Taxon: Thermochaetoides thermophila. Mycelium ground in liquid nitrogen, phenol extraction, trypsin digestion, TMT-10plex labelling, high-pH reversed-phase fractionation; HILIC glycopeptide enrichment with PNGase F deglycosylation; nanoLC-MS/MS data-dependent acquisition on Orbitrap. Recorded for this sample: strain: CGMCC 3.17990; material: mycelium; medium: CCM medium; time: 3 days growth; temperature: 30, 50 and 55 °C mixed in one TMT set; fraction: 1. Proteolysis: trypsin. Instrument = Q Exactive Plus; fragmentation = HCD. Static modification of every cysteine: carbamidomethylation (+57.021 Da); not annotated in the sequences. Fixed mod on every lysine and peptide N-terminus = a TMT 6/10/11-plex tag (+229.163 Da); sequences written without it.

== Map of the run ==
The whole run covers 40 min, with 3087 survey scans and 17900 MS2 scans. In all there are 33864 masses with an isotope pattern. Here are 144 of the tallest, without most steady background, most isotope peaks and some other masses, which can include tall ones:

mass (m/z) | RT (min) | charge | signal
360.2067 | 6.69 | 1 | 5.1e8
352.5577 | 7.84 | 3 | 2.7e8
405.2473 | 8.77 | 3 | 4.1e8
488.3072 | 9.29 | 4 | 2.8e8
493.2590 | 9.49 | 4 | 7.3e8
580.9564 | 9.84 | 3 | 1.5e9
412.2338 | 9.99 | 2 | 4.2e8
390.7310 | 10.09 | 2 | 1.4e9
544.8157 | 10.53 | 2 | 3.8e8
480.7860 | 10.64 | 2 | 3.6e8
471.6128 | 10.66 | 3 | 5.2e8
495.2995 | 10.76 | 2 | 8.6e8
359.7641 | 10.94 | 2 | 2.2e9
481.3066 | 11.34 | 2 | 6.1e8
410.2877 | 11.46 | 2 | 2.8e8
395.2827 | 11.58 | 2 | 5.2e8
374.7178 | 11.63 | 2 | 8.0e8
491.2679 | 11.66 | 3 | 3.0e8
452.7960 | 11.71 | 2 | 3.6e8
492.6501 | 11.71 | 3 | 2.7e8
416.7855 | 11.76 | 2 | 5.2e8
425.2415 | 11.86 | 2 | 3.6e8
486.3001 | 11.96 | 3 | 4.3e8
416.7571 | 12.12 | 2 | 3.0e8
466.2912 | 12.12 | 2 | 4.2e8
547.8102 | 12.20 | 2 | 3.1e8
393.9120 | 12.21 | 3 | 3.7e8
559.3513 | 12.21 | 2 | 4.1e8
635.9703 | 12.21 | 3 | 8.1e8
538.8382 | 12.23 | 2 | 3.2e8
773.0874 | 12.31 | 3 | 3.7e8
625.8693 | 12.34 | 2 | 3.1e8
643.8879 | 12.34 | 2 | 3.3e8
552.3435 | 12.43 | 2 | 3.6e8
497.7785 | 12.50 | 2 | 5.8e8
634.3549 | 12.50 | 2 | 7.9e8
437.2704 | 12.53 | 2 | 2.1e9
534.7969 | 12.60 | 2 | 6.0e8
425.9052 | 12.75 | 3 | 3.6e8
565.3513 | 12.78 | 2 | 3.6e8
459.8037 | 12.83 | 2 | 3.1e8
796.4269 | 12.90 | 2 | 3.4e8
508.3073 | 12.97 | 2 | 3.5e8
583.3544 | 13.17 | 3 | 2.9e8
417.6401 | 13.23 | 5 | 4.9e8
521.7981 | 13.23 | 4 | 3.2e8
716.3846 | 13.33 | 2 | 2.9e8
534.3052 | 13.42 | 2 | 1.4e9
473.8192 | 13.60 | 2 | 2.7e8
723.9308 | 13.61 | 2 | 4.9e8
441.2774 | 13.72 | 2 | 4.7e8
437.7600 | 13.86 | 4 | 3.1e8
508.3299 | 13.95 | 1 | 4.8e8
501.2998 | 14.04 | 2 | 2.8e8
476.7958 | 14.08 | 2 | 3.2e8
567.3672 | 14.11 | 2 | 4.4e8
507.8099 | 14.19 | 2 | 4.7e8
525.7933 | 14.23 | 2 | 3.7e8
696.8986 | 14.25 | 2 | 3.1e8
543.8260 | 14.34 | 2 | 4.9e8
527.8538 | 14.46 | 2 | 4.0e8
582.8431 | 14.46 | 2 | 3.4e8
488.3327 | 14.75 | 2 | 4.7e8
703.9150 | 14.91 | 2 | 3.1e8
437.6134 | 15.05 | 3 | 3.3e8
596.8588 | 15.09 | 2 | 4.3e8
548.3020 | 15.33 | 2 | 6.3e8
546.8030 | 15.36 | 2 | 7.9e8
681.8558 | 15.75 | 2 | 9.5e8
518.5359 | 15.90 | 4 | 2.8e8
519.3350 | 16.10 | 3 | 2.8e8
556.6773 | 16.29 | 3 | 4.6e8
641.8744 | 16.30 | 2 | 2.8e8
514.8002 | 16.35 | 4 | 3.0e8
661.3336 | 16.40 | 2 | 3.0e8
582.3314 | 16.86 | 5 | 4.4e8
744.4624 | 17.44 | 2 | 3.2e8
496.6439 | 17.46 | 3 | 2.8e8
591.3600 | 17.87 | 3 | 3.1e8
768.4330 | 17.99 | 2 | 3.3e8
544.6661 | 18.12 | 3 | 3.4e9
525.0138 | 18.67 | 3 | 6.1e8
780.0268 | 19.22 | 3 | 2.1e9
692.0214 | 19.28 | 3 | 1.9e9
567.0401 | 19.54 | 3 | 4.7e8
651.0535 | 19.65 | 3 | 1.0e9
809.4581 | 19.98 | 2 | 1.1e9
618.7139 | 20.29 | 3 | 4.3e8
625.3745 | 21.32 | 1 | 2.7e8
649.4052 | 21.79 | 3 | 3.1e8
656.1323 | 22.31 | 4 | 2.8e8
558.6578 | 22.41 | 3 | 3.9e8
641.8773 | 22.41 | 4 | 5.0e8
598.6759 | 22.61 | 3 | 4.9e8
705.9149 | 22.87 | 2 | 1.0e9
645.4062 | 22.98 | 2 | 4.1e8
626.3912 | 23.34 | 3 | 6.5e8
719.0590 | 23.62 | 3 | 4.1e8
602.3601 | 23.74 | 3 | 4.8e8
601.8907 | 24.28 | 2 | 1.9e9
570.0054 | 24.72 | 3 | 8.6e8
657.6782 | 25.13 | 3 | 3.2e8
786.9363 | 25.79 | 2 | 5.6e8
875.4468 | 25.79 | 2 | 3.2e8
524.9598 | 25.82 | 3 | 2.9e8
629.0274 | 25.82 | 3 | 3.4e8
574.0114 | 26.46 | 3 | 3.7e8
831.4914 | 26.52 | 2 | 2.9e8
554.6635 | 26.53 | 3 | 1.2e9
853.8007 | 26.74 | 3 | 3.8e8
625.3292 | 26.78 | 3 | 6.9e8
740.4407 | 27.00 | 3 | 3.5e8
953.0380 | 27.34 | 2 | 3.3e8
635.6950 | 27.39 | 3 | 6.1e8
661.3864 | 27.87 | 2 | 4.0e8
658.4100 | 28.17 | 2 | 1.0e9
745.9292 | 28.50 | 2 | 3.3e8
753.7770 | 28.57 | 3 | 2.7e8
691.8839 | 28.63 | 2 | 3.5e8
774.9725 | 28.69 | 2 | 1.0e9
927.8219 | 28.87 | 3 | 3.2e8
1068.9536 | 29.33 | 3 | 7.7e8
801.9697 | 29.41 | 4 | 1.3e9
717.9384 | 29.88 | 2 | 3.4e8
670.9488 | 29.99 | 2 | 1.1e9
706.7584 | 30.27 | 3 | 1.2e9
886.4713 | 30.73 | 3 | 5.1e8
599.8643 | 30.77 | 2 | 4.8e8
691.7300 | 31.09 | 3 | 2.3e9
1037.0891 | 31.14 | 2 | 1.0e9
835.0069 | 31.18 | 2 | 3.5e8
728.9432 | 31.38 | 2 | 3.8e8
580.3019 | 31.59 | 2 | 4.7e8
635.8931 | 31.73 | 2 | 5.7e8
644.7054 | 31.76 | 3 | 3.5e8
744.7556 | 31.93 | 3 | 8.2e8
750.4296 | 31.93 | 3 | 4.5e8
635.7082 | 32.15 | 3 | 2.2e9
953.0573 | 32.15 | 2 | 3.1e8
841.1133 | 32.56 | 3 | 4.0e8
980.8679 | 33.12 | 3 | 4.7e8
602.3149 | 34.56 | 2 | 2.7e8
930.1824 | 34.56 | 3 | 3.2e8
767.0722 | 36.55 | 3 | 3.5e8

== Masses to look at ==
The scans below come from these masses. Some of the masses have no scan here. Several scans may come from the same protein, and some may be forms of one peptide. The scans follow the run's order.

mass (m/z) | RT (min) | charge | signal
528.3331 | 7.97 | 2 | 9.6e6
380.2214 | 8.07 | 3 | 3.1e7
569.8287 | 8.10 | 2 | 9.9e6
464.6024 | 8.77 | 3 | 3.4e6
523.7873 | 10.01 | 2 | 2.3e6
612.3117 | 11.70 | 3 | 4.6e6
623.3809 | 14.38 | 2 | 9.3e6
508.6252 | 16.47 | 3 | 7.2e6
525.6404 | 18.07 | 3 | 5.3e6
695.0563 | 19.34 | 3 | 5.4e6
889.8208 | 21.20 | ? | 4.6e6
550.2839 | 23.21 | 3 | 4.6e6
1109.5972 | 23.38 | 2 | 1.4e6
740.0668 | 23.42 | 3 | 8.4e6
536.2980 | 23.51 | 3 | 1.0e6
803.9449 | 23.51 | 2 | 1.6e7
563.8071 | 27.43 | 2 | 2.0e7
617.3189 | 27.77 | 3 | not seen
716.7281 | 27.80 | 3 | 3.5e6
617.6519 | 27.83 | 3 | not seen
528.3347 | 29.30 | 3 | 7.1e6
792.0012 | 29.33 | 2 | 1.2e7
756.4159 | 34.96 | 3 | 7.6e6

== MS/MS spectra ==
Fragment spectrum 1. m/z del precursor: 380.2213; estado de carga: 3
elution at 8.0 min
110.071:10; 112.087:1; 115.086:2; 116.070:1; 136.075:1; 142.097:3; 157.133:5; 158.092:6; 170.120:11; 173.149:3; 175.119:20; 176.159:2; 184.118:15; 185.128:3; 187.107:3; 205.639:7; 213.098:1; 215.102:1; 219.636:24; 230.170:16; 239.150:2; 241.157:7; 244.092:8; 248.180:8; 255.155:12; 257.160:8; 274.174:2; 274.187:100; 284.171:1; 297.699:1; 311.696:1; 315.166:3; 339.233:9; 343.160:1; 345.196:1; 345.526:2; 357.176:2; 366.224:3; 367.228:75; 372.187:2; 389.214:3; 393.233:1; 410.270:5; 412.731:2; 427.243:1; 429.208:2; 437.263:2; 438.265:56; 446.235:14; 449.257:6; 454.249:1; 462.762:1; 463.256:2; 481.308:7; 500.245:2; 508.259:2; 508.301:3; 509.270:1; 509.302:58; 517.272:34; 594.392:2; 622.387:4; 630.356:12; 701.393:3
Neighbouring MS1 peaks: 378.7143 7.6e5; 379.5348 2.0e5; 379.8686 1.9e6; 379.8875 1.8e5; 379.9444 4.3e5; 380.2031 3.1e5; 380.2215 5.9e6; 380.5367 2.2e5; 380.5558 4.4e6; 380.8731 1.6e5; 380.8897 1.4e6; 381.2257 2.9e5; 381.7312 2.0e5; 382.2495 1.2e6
Candidate peptides:
- HAALAGDVR	high, 99%
Fragment ions:
- 110.07: imm H
- 112.09: imm R-NH3
- 157.13: internal-AL-CO
- 158.09: y1-NH3
- 175.12: y1
- 184.12: b1++
- 185.13: internal-AL
- 187.11: internal-DV-CO
- 215.10: internal-DV
- 219.64: b2++
- 230.17: intact tag
- 244.09: internal-AGD
- 255.16: b3++
- 257.16: y2-NH3
- 274.19: y2
- 311.70: b4++
- 339.23: a1
- 343.16: internal-AGDV
- 357.18: internal-LAGD
- 367.23: b1
- 372.19: y3-NH3
- 389.21: y3
- 410.27: a2
- 429.21: y4-NH3
- 438.27: b2
- 446.24: y4
- 481.31: a3
- 500.25: y5-NH3
- 509.30: b3
- 517.27: y5
- 594.39: a4
- 622.39: b4
- 630.36: y6
- 701.39: y7

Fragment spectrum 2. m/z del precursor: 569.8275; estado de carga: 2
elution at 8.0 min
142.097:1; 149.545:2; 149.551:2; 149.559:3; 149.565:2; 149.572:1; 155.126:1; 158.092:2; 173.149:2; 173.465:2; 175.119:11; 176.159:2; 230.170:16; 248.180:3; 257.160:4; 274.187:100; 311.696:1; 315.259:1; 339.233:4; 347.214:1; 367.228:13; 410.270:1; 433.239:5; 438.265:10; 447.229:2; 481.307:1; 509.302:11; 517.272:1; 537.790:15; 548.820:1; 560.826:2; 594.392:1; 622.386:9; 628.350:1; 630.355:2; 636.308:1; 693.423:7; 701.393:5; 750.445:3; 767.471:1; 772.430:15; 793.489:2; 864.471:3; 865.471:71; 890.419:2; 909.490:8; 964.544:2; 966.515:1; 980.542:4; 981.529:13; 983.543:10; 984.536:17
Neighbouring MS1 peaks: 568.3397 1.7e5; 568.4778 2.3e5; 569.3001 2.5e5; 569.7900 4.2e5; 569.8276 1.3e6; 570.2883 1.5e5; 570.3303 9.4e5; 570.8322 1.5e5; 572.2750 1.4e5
The same neutral mass as scan 1, at another charge and at about the same time. Shared peaks include that scan's b3, b4, b4++, y1, y2, y5, y6 and y7.
Candidate peptides:
- HAALAGDVR	high, 99%
Fragment ions:
- 158.09: y1-NH3
- 175.12: y1
- 230.17: intact tag
- 257.16: y2-NH3
- 274.19: y2
- 311.70: b4++
- 339.23: a1
- 347.21: b5++
- 367.23: b1
- 410.27: a2
- 433.24: b7++
- 438.27: b2
- 481.31: a3
- 509.30: b3
- 517.27: y5
- 560.83: precursor-H2O++
- 594.39: a4
- 622.39: b4
- 630.36: y6
- 693.42: b5
- 701.39: y7
- 750.45: b6
- 772.43: y8
- 865.47: b7
- 964.54: b8

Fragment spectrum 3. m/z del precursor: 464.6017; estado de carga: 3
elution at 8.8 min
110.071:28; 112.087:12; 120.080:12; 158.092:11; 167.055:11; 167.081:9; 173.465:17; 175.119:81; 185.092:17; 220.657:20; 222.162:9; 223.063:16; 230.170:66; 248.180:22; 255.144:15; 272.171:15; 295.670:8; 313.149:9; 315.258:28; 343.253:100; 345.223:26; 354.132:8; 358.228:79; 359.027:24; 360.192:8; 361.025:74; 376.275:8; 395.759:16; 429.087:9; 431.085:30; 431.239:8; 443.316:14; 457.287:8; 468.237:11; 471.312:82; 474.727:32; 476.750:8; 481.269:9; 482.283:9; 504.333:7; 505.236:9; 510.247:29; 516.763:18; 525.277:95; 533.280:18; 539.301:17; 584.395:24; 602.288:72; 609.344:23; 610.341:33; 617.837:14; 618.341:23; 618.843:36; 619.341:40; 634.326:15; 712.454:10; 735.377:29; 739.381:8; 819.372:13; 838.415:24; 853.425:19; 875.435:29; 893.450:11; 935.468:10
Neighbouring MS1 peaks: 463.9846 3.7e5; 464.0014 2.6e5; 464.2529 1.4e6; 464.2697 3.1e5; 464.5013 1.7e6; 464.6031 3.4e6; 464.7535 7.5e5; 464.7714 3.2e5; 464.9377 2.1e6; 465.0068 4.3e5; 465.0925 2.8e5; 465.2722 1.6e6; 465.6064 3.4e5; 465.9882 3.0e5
Candidate peptides:
- IPPPRPSQDR	high, 98%
Fragment ions:
- 112.09: imm R-NH3
- 158.09: y1-NH3
- 175.12: y1
- 230.17: intact tag
- 313.15: internal-PSQ
- 315.26: a1
- 343.25: b1
- 395.76: b5++
- 468.24: y8-NH3++
- 476.75: y8++
- 505.24: y4
- 516.76: y9-NH3++
- 525.28: y9++
- 602.29: y5
- 609.34: b9++
- 838.42: y7-NH3
- 935.47: y8-NH3

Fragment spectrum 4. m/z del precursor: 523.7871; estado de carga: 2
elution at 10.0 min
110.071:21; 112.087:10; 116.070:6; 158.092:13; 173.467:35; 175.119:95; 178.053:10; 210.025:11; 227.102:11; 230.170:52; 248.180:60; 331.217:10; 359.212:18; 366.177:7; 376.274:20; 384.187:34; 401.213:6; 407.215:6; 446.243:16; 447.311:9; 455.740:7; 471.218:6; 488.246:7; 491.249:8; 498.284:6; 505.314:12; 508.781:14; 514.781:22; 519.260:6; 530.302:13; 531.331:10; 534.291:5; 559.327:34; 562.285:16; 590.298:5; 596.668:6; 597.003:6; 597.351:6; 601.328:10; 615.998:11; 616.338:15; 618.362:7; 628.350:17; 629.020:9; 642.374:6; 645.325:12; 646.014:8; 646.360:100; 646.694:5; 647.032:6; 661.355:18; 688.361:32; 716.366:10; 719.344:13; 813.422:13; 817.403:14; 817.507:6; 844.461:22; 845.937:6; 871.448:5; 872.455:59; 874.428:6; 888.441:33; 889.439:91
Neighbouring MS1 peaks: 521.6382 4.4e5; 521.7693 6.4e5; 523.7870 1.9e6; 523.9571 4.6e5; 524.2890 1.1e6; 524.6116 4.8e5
Candidate peptides:
- ESLSPER	high, 98%
Fragment ions:
- 112.09: imm R-NH3
- 158.09: y1-NH3
- 175.12: y1
- 227.10: internal-PE
- 230.17: intact tag
- 331.22: a1
- 359.21: b1
- 384.19: y3-NH3
- 401.21: y3
- 446.24: b2
- 471.22: y4-NH3
- 488.25: y4
- 514.78: precursor-H2O++
- 531.33: a3
- 559.33: b3
- 601.33: y5
- 618.36: a4
- 628.35: b4-H2O
- 646.36: b4
- 688.36: y6
- 844.46: a6
- 872.46: b6

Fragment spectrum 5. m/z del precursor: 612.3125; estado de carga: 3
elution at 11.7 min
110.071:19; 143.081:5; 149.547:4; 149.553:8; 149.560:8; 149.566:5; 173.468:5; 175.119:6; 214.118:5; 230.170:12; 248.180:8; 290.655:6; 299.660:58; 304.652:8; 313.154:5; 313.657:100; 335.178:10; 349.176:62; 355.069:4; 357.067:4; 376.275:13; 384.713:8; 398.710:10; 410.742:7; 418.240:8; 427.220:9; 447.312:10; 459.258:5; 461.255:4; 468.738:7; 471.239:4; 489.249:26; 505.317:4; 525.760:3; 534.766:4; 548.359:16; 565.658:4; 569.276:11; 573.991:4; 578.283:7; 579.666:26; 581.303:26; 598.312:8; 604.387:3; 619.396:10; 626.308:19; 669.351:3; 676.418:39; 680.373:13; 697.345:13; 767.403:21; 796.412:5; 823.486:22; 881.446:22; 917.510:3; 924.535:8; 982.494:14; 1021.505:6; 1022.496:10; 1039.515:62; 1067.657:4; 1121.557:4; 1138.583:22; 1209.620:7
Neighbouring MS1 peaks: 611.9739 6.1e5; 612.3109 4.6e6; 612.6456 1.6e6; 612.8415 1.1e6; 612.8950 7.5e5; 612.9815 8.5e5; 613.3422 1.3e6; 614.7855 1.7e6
Candidate peptides:
- DGSHAVGTNSVYSVGR	high, 99%
Fragment ions:
- 110.07: imm H
- 175.12: y1
- 230.17: intact tag
- 304.65: b4-H2O++
- 313.66: b4++
- 349.18: b5++
- 398.71: b6++
- 418.24: y4
- 427.22: b7++
- 461.26: a3
- 468.74: b8-H2O++
- 471.24: b3-H2O
- 489.25: b3
- 525.76: b9-H2O++
- 534.77: b9++
- 569.28: b10-H2O++
- 578.28: b10++
- 581.30: y5
- 598.31: a4
- 626.31: b4
- 669.35: a5
- 680.37: y6
- 697.35: b5
- 767.40: y7
- 796.41: b6
- 881.45: y8
- 982.49: y9
- 1021.51: y10-H2O
- 1022.50: y10-NH3
- 1039.52: y10
- 1121.56: y11-NH3
- 1138.58: y11
- 1209.62: y12

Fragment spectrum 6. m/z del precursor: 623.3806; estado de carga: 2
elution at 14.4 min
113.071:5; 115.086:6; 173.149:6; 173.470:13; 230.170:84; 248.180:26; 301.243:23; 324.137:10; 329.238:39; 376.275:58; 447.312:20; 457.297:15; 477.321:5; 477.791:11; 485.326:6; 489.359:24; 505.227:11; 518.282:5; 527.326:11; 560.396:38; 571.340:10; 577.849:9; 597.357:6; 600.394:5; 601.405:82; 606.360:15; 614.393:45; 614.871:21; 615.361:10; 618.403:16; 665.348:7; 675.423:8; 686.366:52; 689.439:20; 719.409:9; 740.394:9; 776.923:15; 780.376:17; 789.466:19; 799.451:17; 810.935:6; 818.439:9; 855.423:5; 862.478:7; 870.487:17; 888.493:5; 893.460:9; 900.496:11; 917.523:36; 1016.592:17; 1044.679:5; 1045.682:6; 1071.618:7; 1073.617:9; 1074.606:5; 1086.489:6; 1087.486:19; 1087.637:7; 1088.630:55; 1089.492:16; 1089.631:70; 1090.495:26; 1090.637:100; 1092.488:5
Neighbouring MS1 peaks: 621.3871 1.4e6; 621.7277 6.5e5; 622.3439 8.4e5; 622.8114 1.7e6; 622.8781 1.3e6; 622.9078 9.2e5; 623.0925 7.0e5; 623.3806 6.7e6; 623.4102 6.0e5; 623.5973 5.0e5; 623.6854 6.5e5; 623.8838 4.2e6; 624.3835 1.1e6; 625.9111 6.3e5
Candidate peptides:
- VQNDLAK	high, 99%
Fragment ions:
- 230.17: intact tag
- 301.24: a1
- 329.24: b1
- 376.28: y1
- 447.31: y2
- 457.30: b2
- 560.40: y3
- 571.34: b3
- 614.87: precursor-NH3++
- 675.42: y4
- 686.37: b4
- 789.47: y5
- 799.45: b5
- 870.49: b6
- 900.50: y6-NH3
- 917.52: y6

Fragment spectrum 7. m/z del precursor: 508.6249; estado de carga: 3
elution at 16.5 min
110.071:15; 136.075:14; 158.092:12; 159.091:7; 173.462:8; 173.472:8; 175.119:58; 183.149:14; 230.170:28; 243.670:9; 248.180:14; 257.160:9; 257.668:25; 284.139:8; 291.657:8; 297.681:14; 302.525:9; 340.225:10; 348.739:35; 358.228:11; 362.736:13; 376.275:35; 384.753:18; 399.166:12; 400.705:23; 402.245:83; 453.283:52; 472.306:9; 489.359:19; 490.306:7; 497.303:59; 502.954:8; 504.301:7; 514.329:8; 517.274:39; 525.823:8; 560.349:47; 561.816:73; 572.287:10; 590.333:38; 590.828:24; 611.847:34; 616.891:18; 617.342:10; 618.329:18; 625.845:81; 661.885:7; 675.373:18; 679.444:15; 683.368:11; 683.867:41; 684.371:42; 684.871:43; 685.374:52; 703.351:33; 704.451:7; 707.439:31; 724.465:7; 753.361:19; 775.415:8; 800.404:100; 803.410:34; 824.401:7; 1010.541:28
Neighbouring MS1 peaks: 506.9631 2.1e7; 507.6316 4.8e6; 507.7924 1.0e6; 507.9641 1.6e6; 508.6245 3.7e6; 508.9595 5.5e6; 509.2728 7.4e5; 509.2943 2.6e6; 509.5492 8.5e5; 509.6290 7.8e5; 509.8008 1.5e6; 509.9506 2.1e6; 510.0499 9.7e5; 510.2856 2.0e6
Candidate peptides:
- QRPIPWDGAVR	high, 99%
Fragment ions:
- 158.09: y1-NH3
- 159.09: imm W
- 175.12: y1
- 230.17: intact tag
- 257.16: y2-NH3
- 257.67: b2++
- 284.14: internal-PW
- 297.68: b3-NH3++
- 358.23: b1
- 362.74: b4++
- 399.17: internal-PWD
- 400.71: y7++
- 402.25: y4
- 497.30: b2-NH3
- 502.95: precursor-NH3+++
- 504.30: b6++
- 514.33: b2
- 517.27: y5
- 561.82: b7++
- 625.85: b9++
- 675.37: b10++
- 703.35: y6
- 707.44: b4-NH3
- 724.47: b4
- 800.40: y7
- 1010.54: y9

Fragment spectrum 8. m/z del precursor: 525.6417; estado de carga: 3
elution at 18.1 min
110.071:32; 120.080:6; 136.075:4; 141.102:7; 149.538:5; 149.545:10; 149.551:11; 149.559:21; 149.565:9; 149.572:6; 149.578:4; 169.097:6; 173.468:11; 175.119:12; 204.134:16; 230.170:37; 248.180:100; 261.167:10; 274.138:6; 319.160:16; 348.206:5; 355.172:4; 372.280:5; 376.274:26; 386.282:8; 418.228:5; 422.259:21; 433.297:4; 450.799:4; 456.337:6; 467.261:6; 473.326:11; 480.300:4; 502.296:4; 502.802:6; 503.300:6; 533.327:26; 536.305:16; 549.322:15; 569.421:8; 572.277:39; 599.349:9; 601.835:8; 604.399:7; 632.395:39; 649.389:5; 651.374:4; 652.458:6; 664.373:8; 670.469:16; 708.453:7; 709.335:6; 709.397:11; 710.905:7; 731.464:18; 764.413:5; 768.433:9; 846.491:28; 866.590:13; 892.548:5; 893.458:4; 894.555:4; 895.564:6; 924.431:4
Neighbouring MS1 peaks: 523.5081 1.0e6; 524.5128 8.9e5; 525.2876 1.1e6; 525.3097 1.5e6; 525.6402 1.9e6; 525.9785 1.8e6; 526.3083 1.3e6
Candidate peptides:
- IILTPVHPGNQ(+0.98)R	medium, 75%
- IILTPVHPGN(+0.98)QR	very low, 15%
Too few site-determining ions to place the modification firmly.
Fragment ions, assuming the first:
- 110.07: imm H
- 175.12: y1
- 230.17: intact tag
- 355.17: y6++
- 456.34: b2
- 569.42: b3
- 572.28: y5
- 652.46: b4-H2O
- 670.47: b4
- 709.34: y6
- 866.59: b6

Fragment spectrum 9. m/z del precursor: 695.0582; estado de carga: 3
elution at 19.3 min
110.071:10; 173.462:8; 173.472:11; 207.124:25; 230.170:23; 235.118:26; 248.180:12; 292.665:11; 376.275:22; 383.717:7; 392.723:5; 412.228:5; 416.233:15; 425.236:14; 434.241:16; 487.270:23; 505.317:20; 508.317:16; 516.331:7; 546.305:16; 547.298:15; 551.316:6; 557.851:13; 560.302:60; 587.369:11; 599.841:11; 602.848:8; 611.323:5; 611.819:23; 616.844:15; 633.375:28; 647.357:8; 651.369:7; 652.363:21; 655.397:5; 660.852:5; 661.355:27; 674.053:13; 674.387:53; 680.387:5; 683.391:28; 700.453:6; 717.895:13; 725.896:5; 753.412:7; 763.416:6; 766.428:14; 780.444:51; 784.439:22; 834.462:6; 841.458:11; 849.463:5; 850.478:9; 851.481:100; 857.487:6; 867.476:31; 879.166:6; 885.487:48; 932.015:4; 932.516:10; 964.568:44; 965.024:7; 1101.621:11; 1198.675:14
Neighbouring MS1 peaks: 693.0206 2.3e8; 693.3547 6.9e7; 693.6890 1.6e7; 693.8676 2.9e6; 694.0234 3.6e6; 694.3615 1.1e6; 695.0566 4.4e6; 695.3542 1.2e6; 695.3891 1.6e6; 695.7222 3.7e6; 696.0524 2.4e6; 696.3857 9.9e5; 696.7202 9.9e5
Candidate peptides:
- ADAPVTTPHIAFQEK	high, 99%
Fragment ions:
- 110.07: imm H
- 207.12: internal-PH-CO
- 230.17: intact tag
- 235.12: internal-PH
- 376.28: y1
- 416.23: b2
- 487.27: b3
- 505.32: y2
- 551.32: y7++
- 560.30: b9++
- 599.84: y8++
- 616.84: b10++
- 633.38: y3
- 652.36: b11++
- 655.40: a5
- 683.39: b5
- 725.90: b12++
- 763.42: y4-NH3
- 766.43: b6-H2O
- 780.44: y4
- 784.44: b6
- 834.46: y13++
- 851.48: y5
- 857.49: a7
- 867.48: b7-H2O
- 885.49: b7
- 964.57: y6
- 1101.62: y7
- 1198.68: y8

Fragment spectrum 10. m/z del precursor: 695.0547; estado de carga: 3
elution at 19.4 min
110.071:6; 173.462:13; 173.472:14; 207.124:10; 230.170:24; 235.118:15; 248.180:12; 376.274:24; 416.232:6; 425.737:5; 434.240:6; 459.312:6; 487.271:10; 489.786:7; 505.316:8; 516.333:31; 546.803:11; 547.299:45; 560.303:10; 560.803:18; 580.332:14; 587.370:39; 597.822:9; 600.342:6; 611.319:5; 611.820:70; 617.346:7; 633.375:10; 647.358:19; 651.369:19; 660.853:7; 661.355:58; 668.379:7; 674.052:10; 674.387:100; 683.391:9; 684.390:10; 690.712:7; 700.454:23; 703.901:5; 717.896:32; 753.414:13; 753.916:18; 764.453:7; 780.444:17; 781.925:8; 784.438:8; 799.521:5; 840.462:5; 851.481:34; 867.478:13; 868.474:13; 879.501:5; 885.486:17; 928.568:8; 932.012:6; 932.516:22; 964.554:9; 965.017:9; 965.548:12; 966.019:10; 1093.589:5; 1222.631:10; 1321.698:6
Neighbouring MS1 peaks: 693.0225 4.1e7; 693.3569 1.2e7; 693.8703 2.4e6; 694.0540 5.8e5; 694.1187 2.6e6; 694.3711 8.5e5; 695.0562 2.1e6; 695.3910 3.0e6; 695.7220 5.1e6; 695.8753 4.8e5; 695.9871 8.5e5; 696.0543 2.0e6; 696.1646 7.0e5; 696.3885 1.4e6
The same precursor as scan 9 and at about the same time. The peaks in common include that scan's b6, b7, b9++, y1, y2, y3, y4 and y5.
Candidate peptides:
- ADAPVTTPHIAFQEK	high, 99%
Fragment ions:
- 110.07: imm H
- 230.17: intact tag
- 376.27: y1
- 416.23: b2
- 487.27: b3
- 505.32: y2
- 560.30: b9++
- 633.38: y3
- 683.39: b5
- 780.44: y4
- 784.44: b6
- 851.48: y5
- 867.48: b7-H2O
- 868.47: b7-H2O iso1
- 885.49: b7

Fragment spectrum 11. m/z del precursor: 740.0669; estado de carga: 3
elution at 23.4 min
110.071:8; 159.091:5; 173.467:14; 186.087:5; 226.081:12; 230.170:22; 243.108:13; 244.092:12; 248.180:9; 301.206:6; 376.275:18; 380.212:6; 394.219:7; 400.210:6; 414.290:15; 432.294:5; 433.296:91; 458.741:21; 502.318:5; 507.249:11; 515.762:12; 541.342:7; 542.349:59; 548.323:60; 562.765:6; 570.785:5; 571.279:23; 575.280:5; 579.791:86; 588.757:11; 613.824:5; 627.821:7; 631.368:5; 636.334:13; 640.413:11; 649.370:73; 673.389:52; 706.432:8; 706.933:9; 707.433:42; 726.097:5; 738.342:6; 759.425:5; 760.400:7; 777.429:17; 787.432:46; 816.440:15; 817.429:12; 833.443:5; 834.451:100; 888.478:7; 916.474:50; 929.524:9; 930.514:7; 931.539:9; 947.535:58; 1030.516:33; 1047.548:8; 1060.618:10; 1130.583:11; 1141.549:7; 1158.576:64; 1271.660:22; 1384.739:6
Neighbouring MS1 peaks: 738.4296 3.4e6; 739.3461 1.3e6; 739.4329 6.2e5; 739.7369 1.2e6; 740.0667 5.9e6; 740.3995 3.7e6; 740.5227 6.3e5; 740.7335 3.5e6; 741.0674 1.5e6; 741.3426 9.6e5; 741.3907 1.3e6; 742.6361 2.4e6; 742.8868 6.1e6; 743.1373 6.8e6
Candidate peptides:
- ALQMNENQILGQTN(+0.98)GK	high, 99%
Fragment ions:
- 186.09: internal-GQ
- 226.08: internal-NE-H2O
- 230.17: intact tag
- 243.11: internal-NQ
- 244.09: internal-NE
- 301.21: b1
- 376.28: y1
- 380.21: y5-H2O++
- 414.29: b2
- 433.30: y2
- 542.35: b3
- 548.32: y3
- 649.37: y4
- 673.39: b4
- 759.43: y5-H2O
- 760.40: y5-NH3
- 777.43: y5
- 787.43: b5
- 816.44: y6-H2O
- 817.43: y6-NH3
- 834.45: y6
- 888.48: a6
- 916.47: b6
- 929.52: y7-H2O
- 930.51: y7-NH3
- 947.54: y7
- 1030.52: b7
- 1060.62: y8
- 1130.58: a8
- 1141.55: b8-NH3
- 1158.58: b8
- 1271.66: b9
- 1384.74: b10

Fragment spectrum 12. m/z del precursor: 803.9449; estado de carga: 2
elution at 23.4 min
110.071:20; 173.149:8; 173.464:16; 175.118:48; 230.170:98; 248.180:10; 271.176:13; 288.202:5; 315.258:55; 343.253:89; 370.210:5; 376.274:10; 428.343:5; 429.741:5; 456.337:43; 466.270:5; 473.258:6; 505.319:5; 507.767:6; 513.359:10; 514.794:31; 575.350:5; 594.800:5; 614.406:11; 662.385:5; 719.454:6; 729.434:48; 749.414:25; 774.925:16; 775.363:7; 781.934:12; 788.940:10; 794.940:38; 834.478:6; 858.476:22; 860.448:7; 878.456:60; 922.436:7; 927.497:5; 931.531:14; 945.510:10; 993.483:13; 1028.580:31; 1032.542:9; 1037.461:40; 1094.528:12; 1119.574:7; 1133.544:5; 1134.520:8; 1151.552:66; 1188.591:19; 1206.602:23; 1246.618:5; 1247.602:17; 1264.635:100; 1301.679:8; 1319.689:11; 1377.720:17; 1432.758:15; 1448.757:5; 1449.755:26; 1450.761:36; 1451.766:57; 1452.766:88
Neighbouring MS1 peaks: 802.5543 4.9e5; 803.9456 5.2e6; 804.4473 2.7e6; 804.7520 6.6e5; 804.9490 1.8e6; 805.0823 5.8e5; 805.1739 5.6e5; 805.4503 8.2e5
Candidate peptides:
- ILGTDESSSSILR	high, 99%
Fragment ions:
- 175.12: y1
- 230.17: intact tag
- 271.18: y2-NH3
- 288.20: y2
- 315.26: a1
- 343.25: b1
- 428.34: a2
- 456.34: b2
- 513.36: b3
- 575.35: y5
- 614.41: b4
- 662.39: y6
- 729.43: b5
- 749.41: y7
- 794.94: precursor-H2O++
- 858.48: b6
- 860.45: y8-H2O
- 878.46: y8
- 927.50: b7-H2O
- 945.51: b7
- 993.48: y9
- 1032.54: b8
- 1094.53: y10
- 1119.57: b9
- 1133.54: y11-H2O
- 1134.52: y11-NH3
- 1151.55: y11
- 1188.59: b10-H2O
- 1206.60: b10
- 1246.62: y12-H2O
- 1247.60: y12-NH3
- 1264.64: y12
- 1301.68: b11-H2O
- 1319.69: b11
Further peaks fit a co-eluting peptide: DATEEFDPIHPPDTLEK (3+, m/z 804.75): y1 376.27, y2 505.32, y4 719.45, b5 775.36, y5 834.48, b6 922.44, y6 931.53, y7 1028.58, b7 1037.46

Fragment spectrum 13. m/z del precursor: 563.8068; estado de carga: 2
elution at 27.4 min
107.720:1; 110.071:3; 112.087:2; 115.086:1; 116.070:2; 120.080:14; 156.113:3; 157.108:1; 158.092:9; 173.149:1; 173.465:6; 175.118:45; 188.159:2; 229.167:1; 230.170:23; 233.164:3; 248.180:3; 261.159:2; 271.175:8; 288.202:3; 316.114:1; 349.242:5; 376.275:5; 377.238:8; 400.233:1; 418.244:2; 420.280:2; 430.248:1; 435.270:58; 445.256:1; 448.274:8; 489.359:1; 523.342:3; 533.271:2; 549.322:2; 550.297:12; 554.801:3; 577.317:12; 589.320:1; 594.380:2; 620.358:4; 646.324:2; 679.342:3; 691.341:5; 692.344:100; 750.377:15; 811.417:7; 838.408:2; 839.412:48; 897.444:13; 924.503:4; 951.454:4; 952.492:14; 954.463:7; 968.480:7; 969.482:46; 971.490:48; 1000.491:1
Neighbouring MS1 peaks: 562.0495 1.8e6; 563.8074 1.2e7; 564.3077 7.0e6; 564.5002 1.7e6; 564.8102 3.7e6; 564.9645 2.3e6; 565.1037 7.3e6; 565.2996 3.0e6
Candidate peptides:
- FAEDFLR	high, 99%
Fragment ions:
- 112.09: imm R-NH3
- 120.08: imm F
- 157.11: y1-H2O
- 158.09: y1-NH3
- 175.12: y1
- 230.17: intact tag
- 233.16: internal-FL-CO
- 261.16: internal-FL
- 271.18: y2-NH3
- 288.20: y2
- 316.11: internal-AED
- 349.24: a1
- 377.24: b1
- 418.24: y3-NH3
- 420.28: a2
- 435.27: y3
- 448.27: b2
- 533.27: y4-NH3
- 549.32: a3
- 550.30: y4
- 554.80: precursor-H2O++
- 577.32: b3
- 679.34: y5
- 692.34: b4
- 750.38: y6
- 811.42: a5
- 839.41: b5
- 924.50: a6
- 952.49: b6

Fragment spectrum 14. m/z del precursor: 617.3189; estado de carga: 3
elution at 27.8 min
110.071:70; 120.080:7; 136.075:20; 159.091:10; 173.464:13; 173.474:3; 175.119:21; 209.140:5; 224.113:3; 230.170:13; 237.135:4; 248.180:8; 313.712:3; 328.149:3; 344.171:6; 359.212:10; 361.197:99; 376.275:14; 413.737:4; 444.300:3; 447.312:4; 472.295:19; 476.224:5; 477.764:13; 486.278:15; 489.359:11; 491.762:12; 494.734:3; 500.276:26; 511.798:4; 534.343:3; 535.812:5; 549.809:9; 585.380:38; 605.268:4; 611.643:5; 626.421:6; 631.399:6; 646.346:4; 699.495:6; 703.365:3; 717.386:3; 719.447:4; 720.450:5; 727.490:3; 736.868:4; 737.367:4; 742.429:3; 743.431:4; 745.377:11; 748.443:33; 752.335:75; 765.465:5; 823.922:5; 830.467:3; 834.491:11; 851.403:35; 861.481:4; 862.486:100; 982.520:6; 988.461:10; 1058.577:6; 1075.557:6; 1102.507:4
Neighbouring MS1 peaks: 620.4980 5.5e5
Candidate peptides:
- EILYNHVFEDWR	high, 99%
Fragment ions:
- 110.07: imm H
- 120.08: imm F
- 136.08: imm Y
- 159.09: imm W
- 175.12: y1
- 209.14: internal-HV-CO
- 230.17: intact tag
- 237.14: internal-HV
- 344.17: y2-NH3
- 359.21: b1
- 361.20: y2
- 444.30: a2
- 472.30: b2
- 476.22: y3
- 491.76: b6-NH3++
- 494.73: y7++
- 500.28: b6++
- 549.81: b7++
- 585.38: b3
- 605.27: y4
- 611.64: precursor-NH3+++
- 720.45: a4
- 736.87: b10-NH3++
- 737.37: y11-H2O++
- 745.38: b10++
- 748.44: b4
- 752.34: y5
- 834.49: a5
- 851.40: y6
- 862.49: b5
- 982.52: b6-NH3
- 988.46: y7
- 1102.51: y8

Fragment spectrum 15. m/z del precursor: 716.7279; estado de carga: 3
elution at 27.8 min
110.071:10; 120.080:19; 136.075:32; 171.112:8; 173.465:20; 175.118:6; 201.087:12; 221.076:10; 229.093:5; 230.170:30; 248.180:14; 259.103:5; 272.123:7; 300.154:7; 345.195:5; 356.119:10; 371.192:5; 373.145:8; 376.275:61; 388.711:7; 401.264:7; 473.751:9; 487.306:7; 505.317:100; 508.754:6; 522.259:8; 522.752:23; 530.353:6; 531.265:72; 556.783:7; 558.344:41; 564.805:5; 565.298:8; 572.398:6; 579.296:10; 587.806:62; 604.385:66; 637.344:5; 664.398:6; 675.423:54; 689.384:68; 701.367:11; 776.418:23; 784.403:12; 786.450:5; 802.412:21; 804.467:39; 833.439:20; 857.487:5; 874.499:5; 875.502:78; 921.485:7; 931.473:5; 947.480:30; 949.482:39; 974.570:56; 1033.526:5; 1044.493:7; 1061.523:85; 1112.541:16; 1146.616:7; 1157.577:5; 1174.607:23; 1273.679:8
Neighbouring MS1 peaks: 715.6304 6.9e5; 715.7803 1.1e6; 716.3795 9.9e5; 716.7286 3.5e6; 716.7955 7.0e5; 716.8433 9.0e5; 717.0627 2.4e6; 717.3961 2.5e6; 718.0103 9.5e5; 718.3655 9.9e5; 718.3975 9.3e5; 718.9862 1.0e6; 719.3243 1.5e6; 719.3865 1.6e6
Candidate peptides:
- GTGLMSGNNIVAEAVEK	high, 99%
Fragment ions:
- 171.11: internal-GL
- 201.09: internal-AE
- 229.09: internal-NN
- 230.17: intact tag
- 259.10: internal-SGN
- 272.12: internal-AEA
- 300.15: internal-VAE
- 371.19: internal-VAEA
- 373.15: internal-SGNN
- 376.28: y1
- 487.31: y2-H2O
- 505.32: y2
- 530.35: a4
- 558.34: b4
- 604.39: y3
- 675.42: y4
- 689.38: b5
- 776.42: b6
- 786.45: y5-H2O
- 804.47: y5
- 833.44: b7
- 857.49: y6-H2O
- 875.50: y6
- 947.48: b8
- 974.57: y7
- 1033.53: a9
- 1044.49: b9-NH3
- 1061.52: b9
- 1146.62: a10
- 1157.58: b10-NH3
- 1174.61: b10
- 1273.68: b11

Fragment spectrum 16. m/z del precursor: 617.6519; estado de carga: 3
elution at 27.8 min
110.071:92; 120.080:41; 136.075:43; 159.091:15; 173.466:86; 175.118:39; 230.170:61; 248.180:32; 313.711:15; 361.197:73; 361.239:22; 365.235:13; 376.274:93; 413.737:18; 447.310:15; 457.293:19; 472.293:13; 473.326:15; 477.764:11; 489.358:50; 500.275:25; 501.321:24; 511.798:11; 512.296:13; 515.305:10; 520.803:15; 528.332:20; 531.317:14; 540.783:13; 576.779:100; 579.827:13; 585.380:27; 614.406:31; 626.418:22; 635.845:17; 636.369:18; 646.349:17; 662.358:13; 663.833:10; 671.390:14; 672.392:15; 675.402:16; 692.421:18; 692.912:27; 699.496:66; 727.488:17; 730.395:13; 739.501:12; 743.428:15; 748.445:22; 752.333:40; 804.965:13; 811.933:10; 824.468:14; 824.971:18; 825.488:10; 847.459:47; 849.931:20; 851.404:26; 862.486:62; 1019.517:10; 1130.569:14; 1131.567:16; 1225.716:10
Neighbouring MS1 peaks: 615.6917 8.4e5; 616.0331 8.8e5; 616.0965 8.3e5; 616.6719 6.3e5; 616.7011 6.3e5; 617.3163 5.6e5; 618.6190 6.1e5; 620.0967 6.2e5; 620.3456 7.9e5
Candidate peptides:
- EILYNHVFEDWR at M+1	high, 99%
Fragment ions:
- 110.07: imm H
- 120.08: imm F
- 136.08: imm Y
- 159.09: imm W
- 175.12: y1
- 230.17: intact tag
- 361.20: y2
- 472.29: b2
- 500.28: b6++
- 585.38: b3
- 748.45: b4
- 752.33: y5
- 851.40: y6
- 862.49: b5

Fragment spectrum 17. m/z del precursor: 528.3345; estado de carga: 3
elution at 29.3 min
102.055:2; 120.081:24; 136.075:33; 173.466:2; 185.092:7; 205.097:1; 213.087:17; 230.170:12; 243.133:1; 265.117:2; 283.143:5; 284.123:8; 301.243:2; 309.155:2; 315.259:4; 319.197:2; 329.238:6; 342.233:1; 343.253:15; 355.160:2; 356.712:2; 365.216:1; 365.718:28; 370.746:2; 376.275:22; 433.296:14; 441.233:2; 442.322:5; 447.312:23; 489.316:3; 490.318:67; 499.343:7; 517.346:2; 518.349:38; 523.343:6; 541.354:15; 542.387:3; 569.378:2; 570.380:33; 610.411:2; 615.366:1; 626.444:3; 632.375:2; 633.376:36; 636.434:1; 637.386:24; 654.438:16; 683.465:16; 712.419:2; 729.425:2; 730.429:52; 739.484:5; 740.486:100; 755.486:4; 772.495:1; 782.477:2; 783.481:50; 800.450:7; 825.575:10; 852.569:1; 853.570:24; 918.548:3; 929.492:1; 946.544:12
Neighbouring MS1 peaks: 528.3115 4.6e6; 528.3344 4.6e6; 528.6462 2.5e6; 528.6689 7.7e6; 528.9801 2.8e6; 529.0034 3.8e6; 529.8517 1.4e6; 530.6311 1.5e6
Candidate peptides:
- VLGALGLPDAAK	high, 99%
Fragment ions:
- 185.09: internal-PD-CO
- 213.09: internal-PD
- 230.17: intact tag
- 284.12: internal-PDA
- 301.24: a1
- 329.24: b1
- 355.16: internal-PDAA
- 356.71: y5-H2O++
- 365.72: y5++
- 376.28: y1
- 442.32: b2
- 447.31: y2
- 499.34: b3
- 518.35: y3
- 542.39: a4
- 570.38: b4
- 615.37: y4-H2O
- 633.38: y4
- 683.47: b5
- 712.42: y5-H2O
- 730.43: y5
- 740.49: b6
- 825.58: a7
- 853.57: b7
Further peaks fit a co-eluting peptide: IPTIEYFGGK (3+, m/z 528.31): y2 433.30, y3 490.32, b3 541.35, y4 637.39, b4 654.44, b5 783.48, y5 800.45, y6 929.49, b6 946.54

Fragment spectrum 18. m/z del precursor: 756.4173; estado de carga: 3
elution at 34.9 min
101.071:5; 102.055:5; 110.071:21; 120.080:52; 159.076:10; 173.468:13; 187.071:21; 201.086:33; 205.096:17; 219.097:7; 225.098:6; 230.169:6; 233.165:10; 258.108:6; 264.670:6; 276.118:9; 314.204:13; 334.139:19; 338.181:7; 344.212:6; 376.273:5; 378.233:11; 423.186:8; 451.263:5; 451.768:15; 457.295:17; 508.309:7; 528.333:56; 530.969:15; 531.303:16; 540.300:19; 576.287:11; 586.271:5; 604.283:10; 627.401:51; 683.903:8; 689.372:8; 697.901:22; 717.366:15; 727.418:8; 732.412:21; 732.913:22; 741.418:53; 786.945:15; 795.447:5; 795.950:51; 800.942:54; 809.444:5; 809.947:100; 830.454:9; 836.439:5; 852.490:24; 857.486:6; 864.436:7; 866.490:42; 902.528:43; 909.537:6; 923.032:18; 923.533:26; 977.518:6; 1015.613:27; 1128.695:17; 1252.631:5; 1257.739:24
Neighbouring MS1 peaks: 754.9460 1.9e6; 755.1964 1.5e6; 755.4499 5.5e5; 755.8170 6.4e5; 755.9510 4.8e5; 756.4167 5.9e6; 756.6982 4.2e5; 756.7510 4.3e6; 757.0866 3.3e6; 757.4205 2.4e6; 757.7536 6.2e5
Candidate peptides:
- NLAVQFLIEHSHIIFGEA	high, 99%
Fragment ions:
- 101.07: imm Q
- 102.06: imm E
- 110.07: imm H
- 120.08: imm F
- 159.08: internal-GE-CO
- 187.07: internal-GE
- 201.09: y2-H2O
- 205.10: internal-FG
- 219.10: y2
- 225.10: internal-HS
- 230.17: intact tag
- 258.11: y3-H2O
- 276.12: y3
- 334.14: internal-FGE
- 338.18: internal-SHI
- 344.21: b1
- 423.19: y4
- 451.26: internal-SHII
- 457.30: b2
- 528.33: b3
- 627.40: b4
- 697.90: b10++
- 732.41: b11-H2O++
- 732.91: b11-H2O++ iso1
- 741.42: b11++
- 800.94: b12-H2O++
- 809.95: b12++
- 857.49: b13-H2O++
- 866.49: b13++
- 902.53: b6
- 923.03: b14++
- 923.53: b14++ iso1
- 1015.61: b7
- 1128.70: b8
- 1252.63: y11
- 1257.74: b9

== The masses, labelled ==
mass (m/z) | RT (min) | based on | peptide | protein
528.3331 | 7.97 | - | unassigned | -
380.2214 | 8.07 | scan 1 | HAALAGDVR | L-type lectin-like domain-containing protein (G0S5M0)
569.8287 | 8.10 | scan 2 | HAALAGDVR | L-type lectin-like domain-containing protein (G0S5M0)
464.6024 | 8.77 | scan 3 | IPPPRPSQDR | GTPase-activating protein for-like protein (G0S5U0)
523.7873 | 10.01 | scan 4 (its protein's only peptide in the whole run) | ESLSPER | Uncharacterized protein (G0S5V6) (rests on one peptide)
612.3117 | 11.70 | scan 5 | DGSHAVGTNSVYSVGR | L-type lectin-like domain-containing protein (G0S5M0)
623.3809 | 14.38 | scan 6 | VQNDLAK | Fatty acid synthase subunit alpha (G0S866)
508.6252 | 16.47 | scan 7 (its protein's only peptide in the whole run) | QRPIPWDGAVR | Acylphosphatase-like domain-containing protein (G0S0E4) (rests on one peptide)
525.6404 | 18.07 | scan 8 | IILTPVHPGNQ(+0.98)R (site uncertain) | L-type lectin-like domain-containing protein (G0S5M0)
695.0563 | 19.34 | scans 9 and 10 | ADAPVTTPHIAFQEK | GTPase-activating protein for-like protein (G0S5U0)
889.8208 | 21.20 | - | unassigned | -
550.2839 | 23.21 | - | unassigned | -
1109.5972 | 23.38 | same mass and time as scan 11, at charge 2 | ALQMNENQILGQTN(+0.98)GK | Fatty acid synthase subunit alpha (G0S866)
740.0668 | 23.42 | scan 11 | ALQMNENQILGQTN(+0.98)GK | Fatty acid synthase subunit alpha (G0S866)
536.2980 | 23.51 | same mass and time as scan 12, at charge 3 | ILGTDESSSSILR | GTPase-activating protein for-like protein (G0S5U0)
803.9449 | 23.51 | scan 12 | ILGTDESSSSILR | GTPase-activating protein for-like protein (G0S5U0)
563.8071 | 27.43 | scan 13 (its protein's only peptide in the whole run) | FAEDFLR | Importin N-terminal domain-containing protein (G0SGZ5) (rests on one peptide)
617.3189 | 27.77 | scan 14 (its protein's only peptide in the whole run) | EILYNHVFEDWR | Putative cleavage and polyadenylation protein (G0SHT0) (rests on one peptide)
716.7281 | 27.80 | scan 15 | GTGLMSGNNIVAEAVEK | Fatty acid synthase subunit alpha (G0S866)
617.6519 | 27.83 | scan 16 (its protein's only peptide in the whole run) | EILYNHVFEDWR at M+1 | Putative cleavage and polyadenylation protein (G0SHT0) (rests on one peptide)
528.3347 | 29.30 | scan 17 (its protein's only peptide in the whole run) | VLGALGLPDAAK | ELYS (rests on one peptide)
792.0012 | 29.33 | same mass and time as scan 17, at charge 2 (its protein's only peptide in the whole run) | VLGALGLPDAAK | ELYS (rests on one peptide)
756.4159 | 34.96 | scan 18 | NLAVQFLIEHSHIIFGEA | GTPase-activating protein for-like protein (G0S5U0)

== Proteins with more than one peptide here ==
- Scans 1, 2, 5 and 8: 3 peptides of L-type lectin-like domain-containing protein (CTHT_0024750, G0S5M0, Chaetomium thermophilum). These scans cover residues 61-72, 111-126 and 405-413 of its 453 residues.
- Scans 3, 9, 10, 12 and 18: 4 peptides of GTPase-activating protein for-like protein (CTHT_0033600, G0S5U0, Chaetomium thermophilum). These scans cover residues 300-314, 392-401, 473-485 and 1060-1077 of its 1077 residues.
- Scans 6, 11 and 15: 3 peptides of Fatty acid synthase subunit alpha (CTHT_0037740, G0S866, Chaetomium thermophilum). These scans cover residues 541-547, 576-591 and 844-860 of its 1865 residues.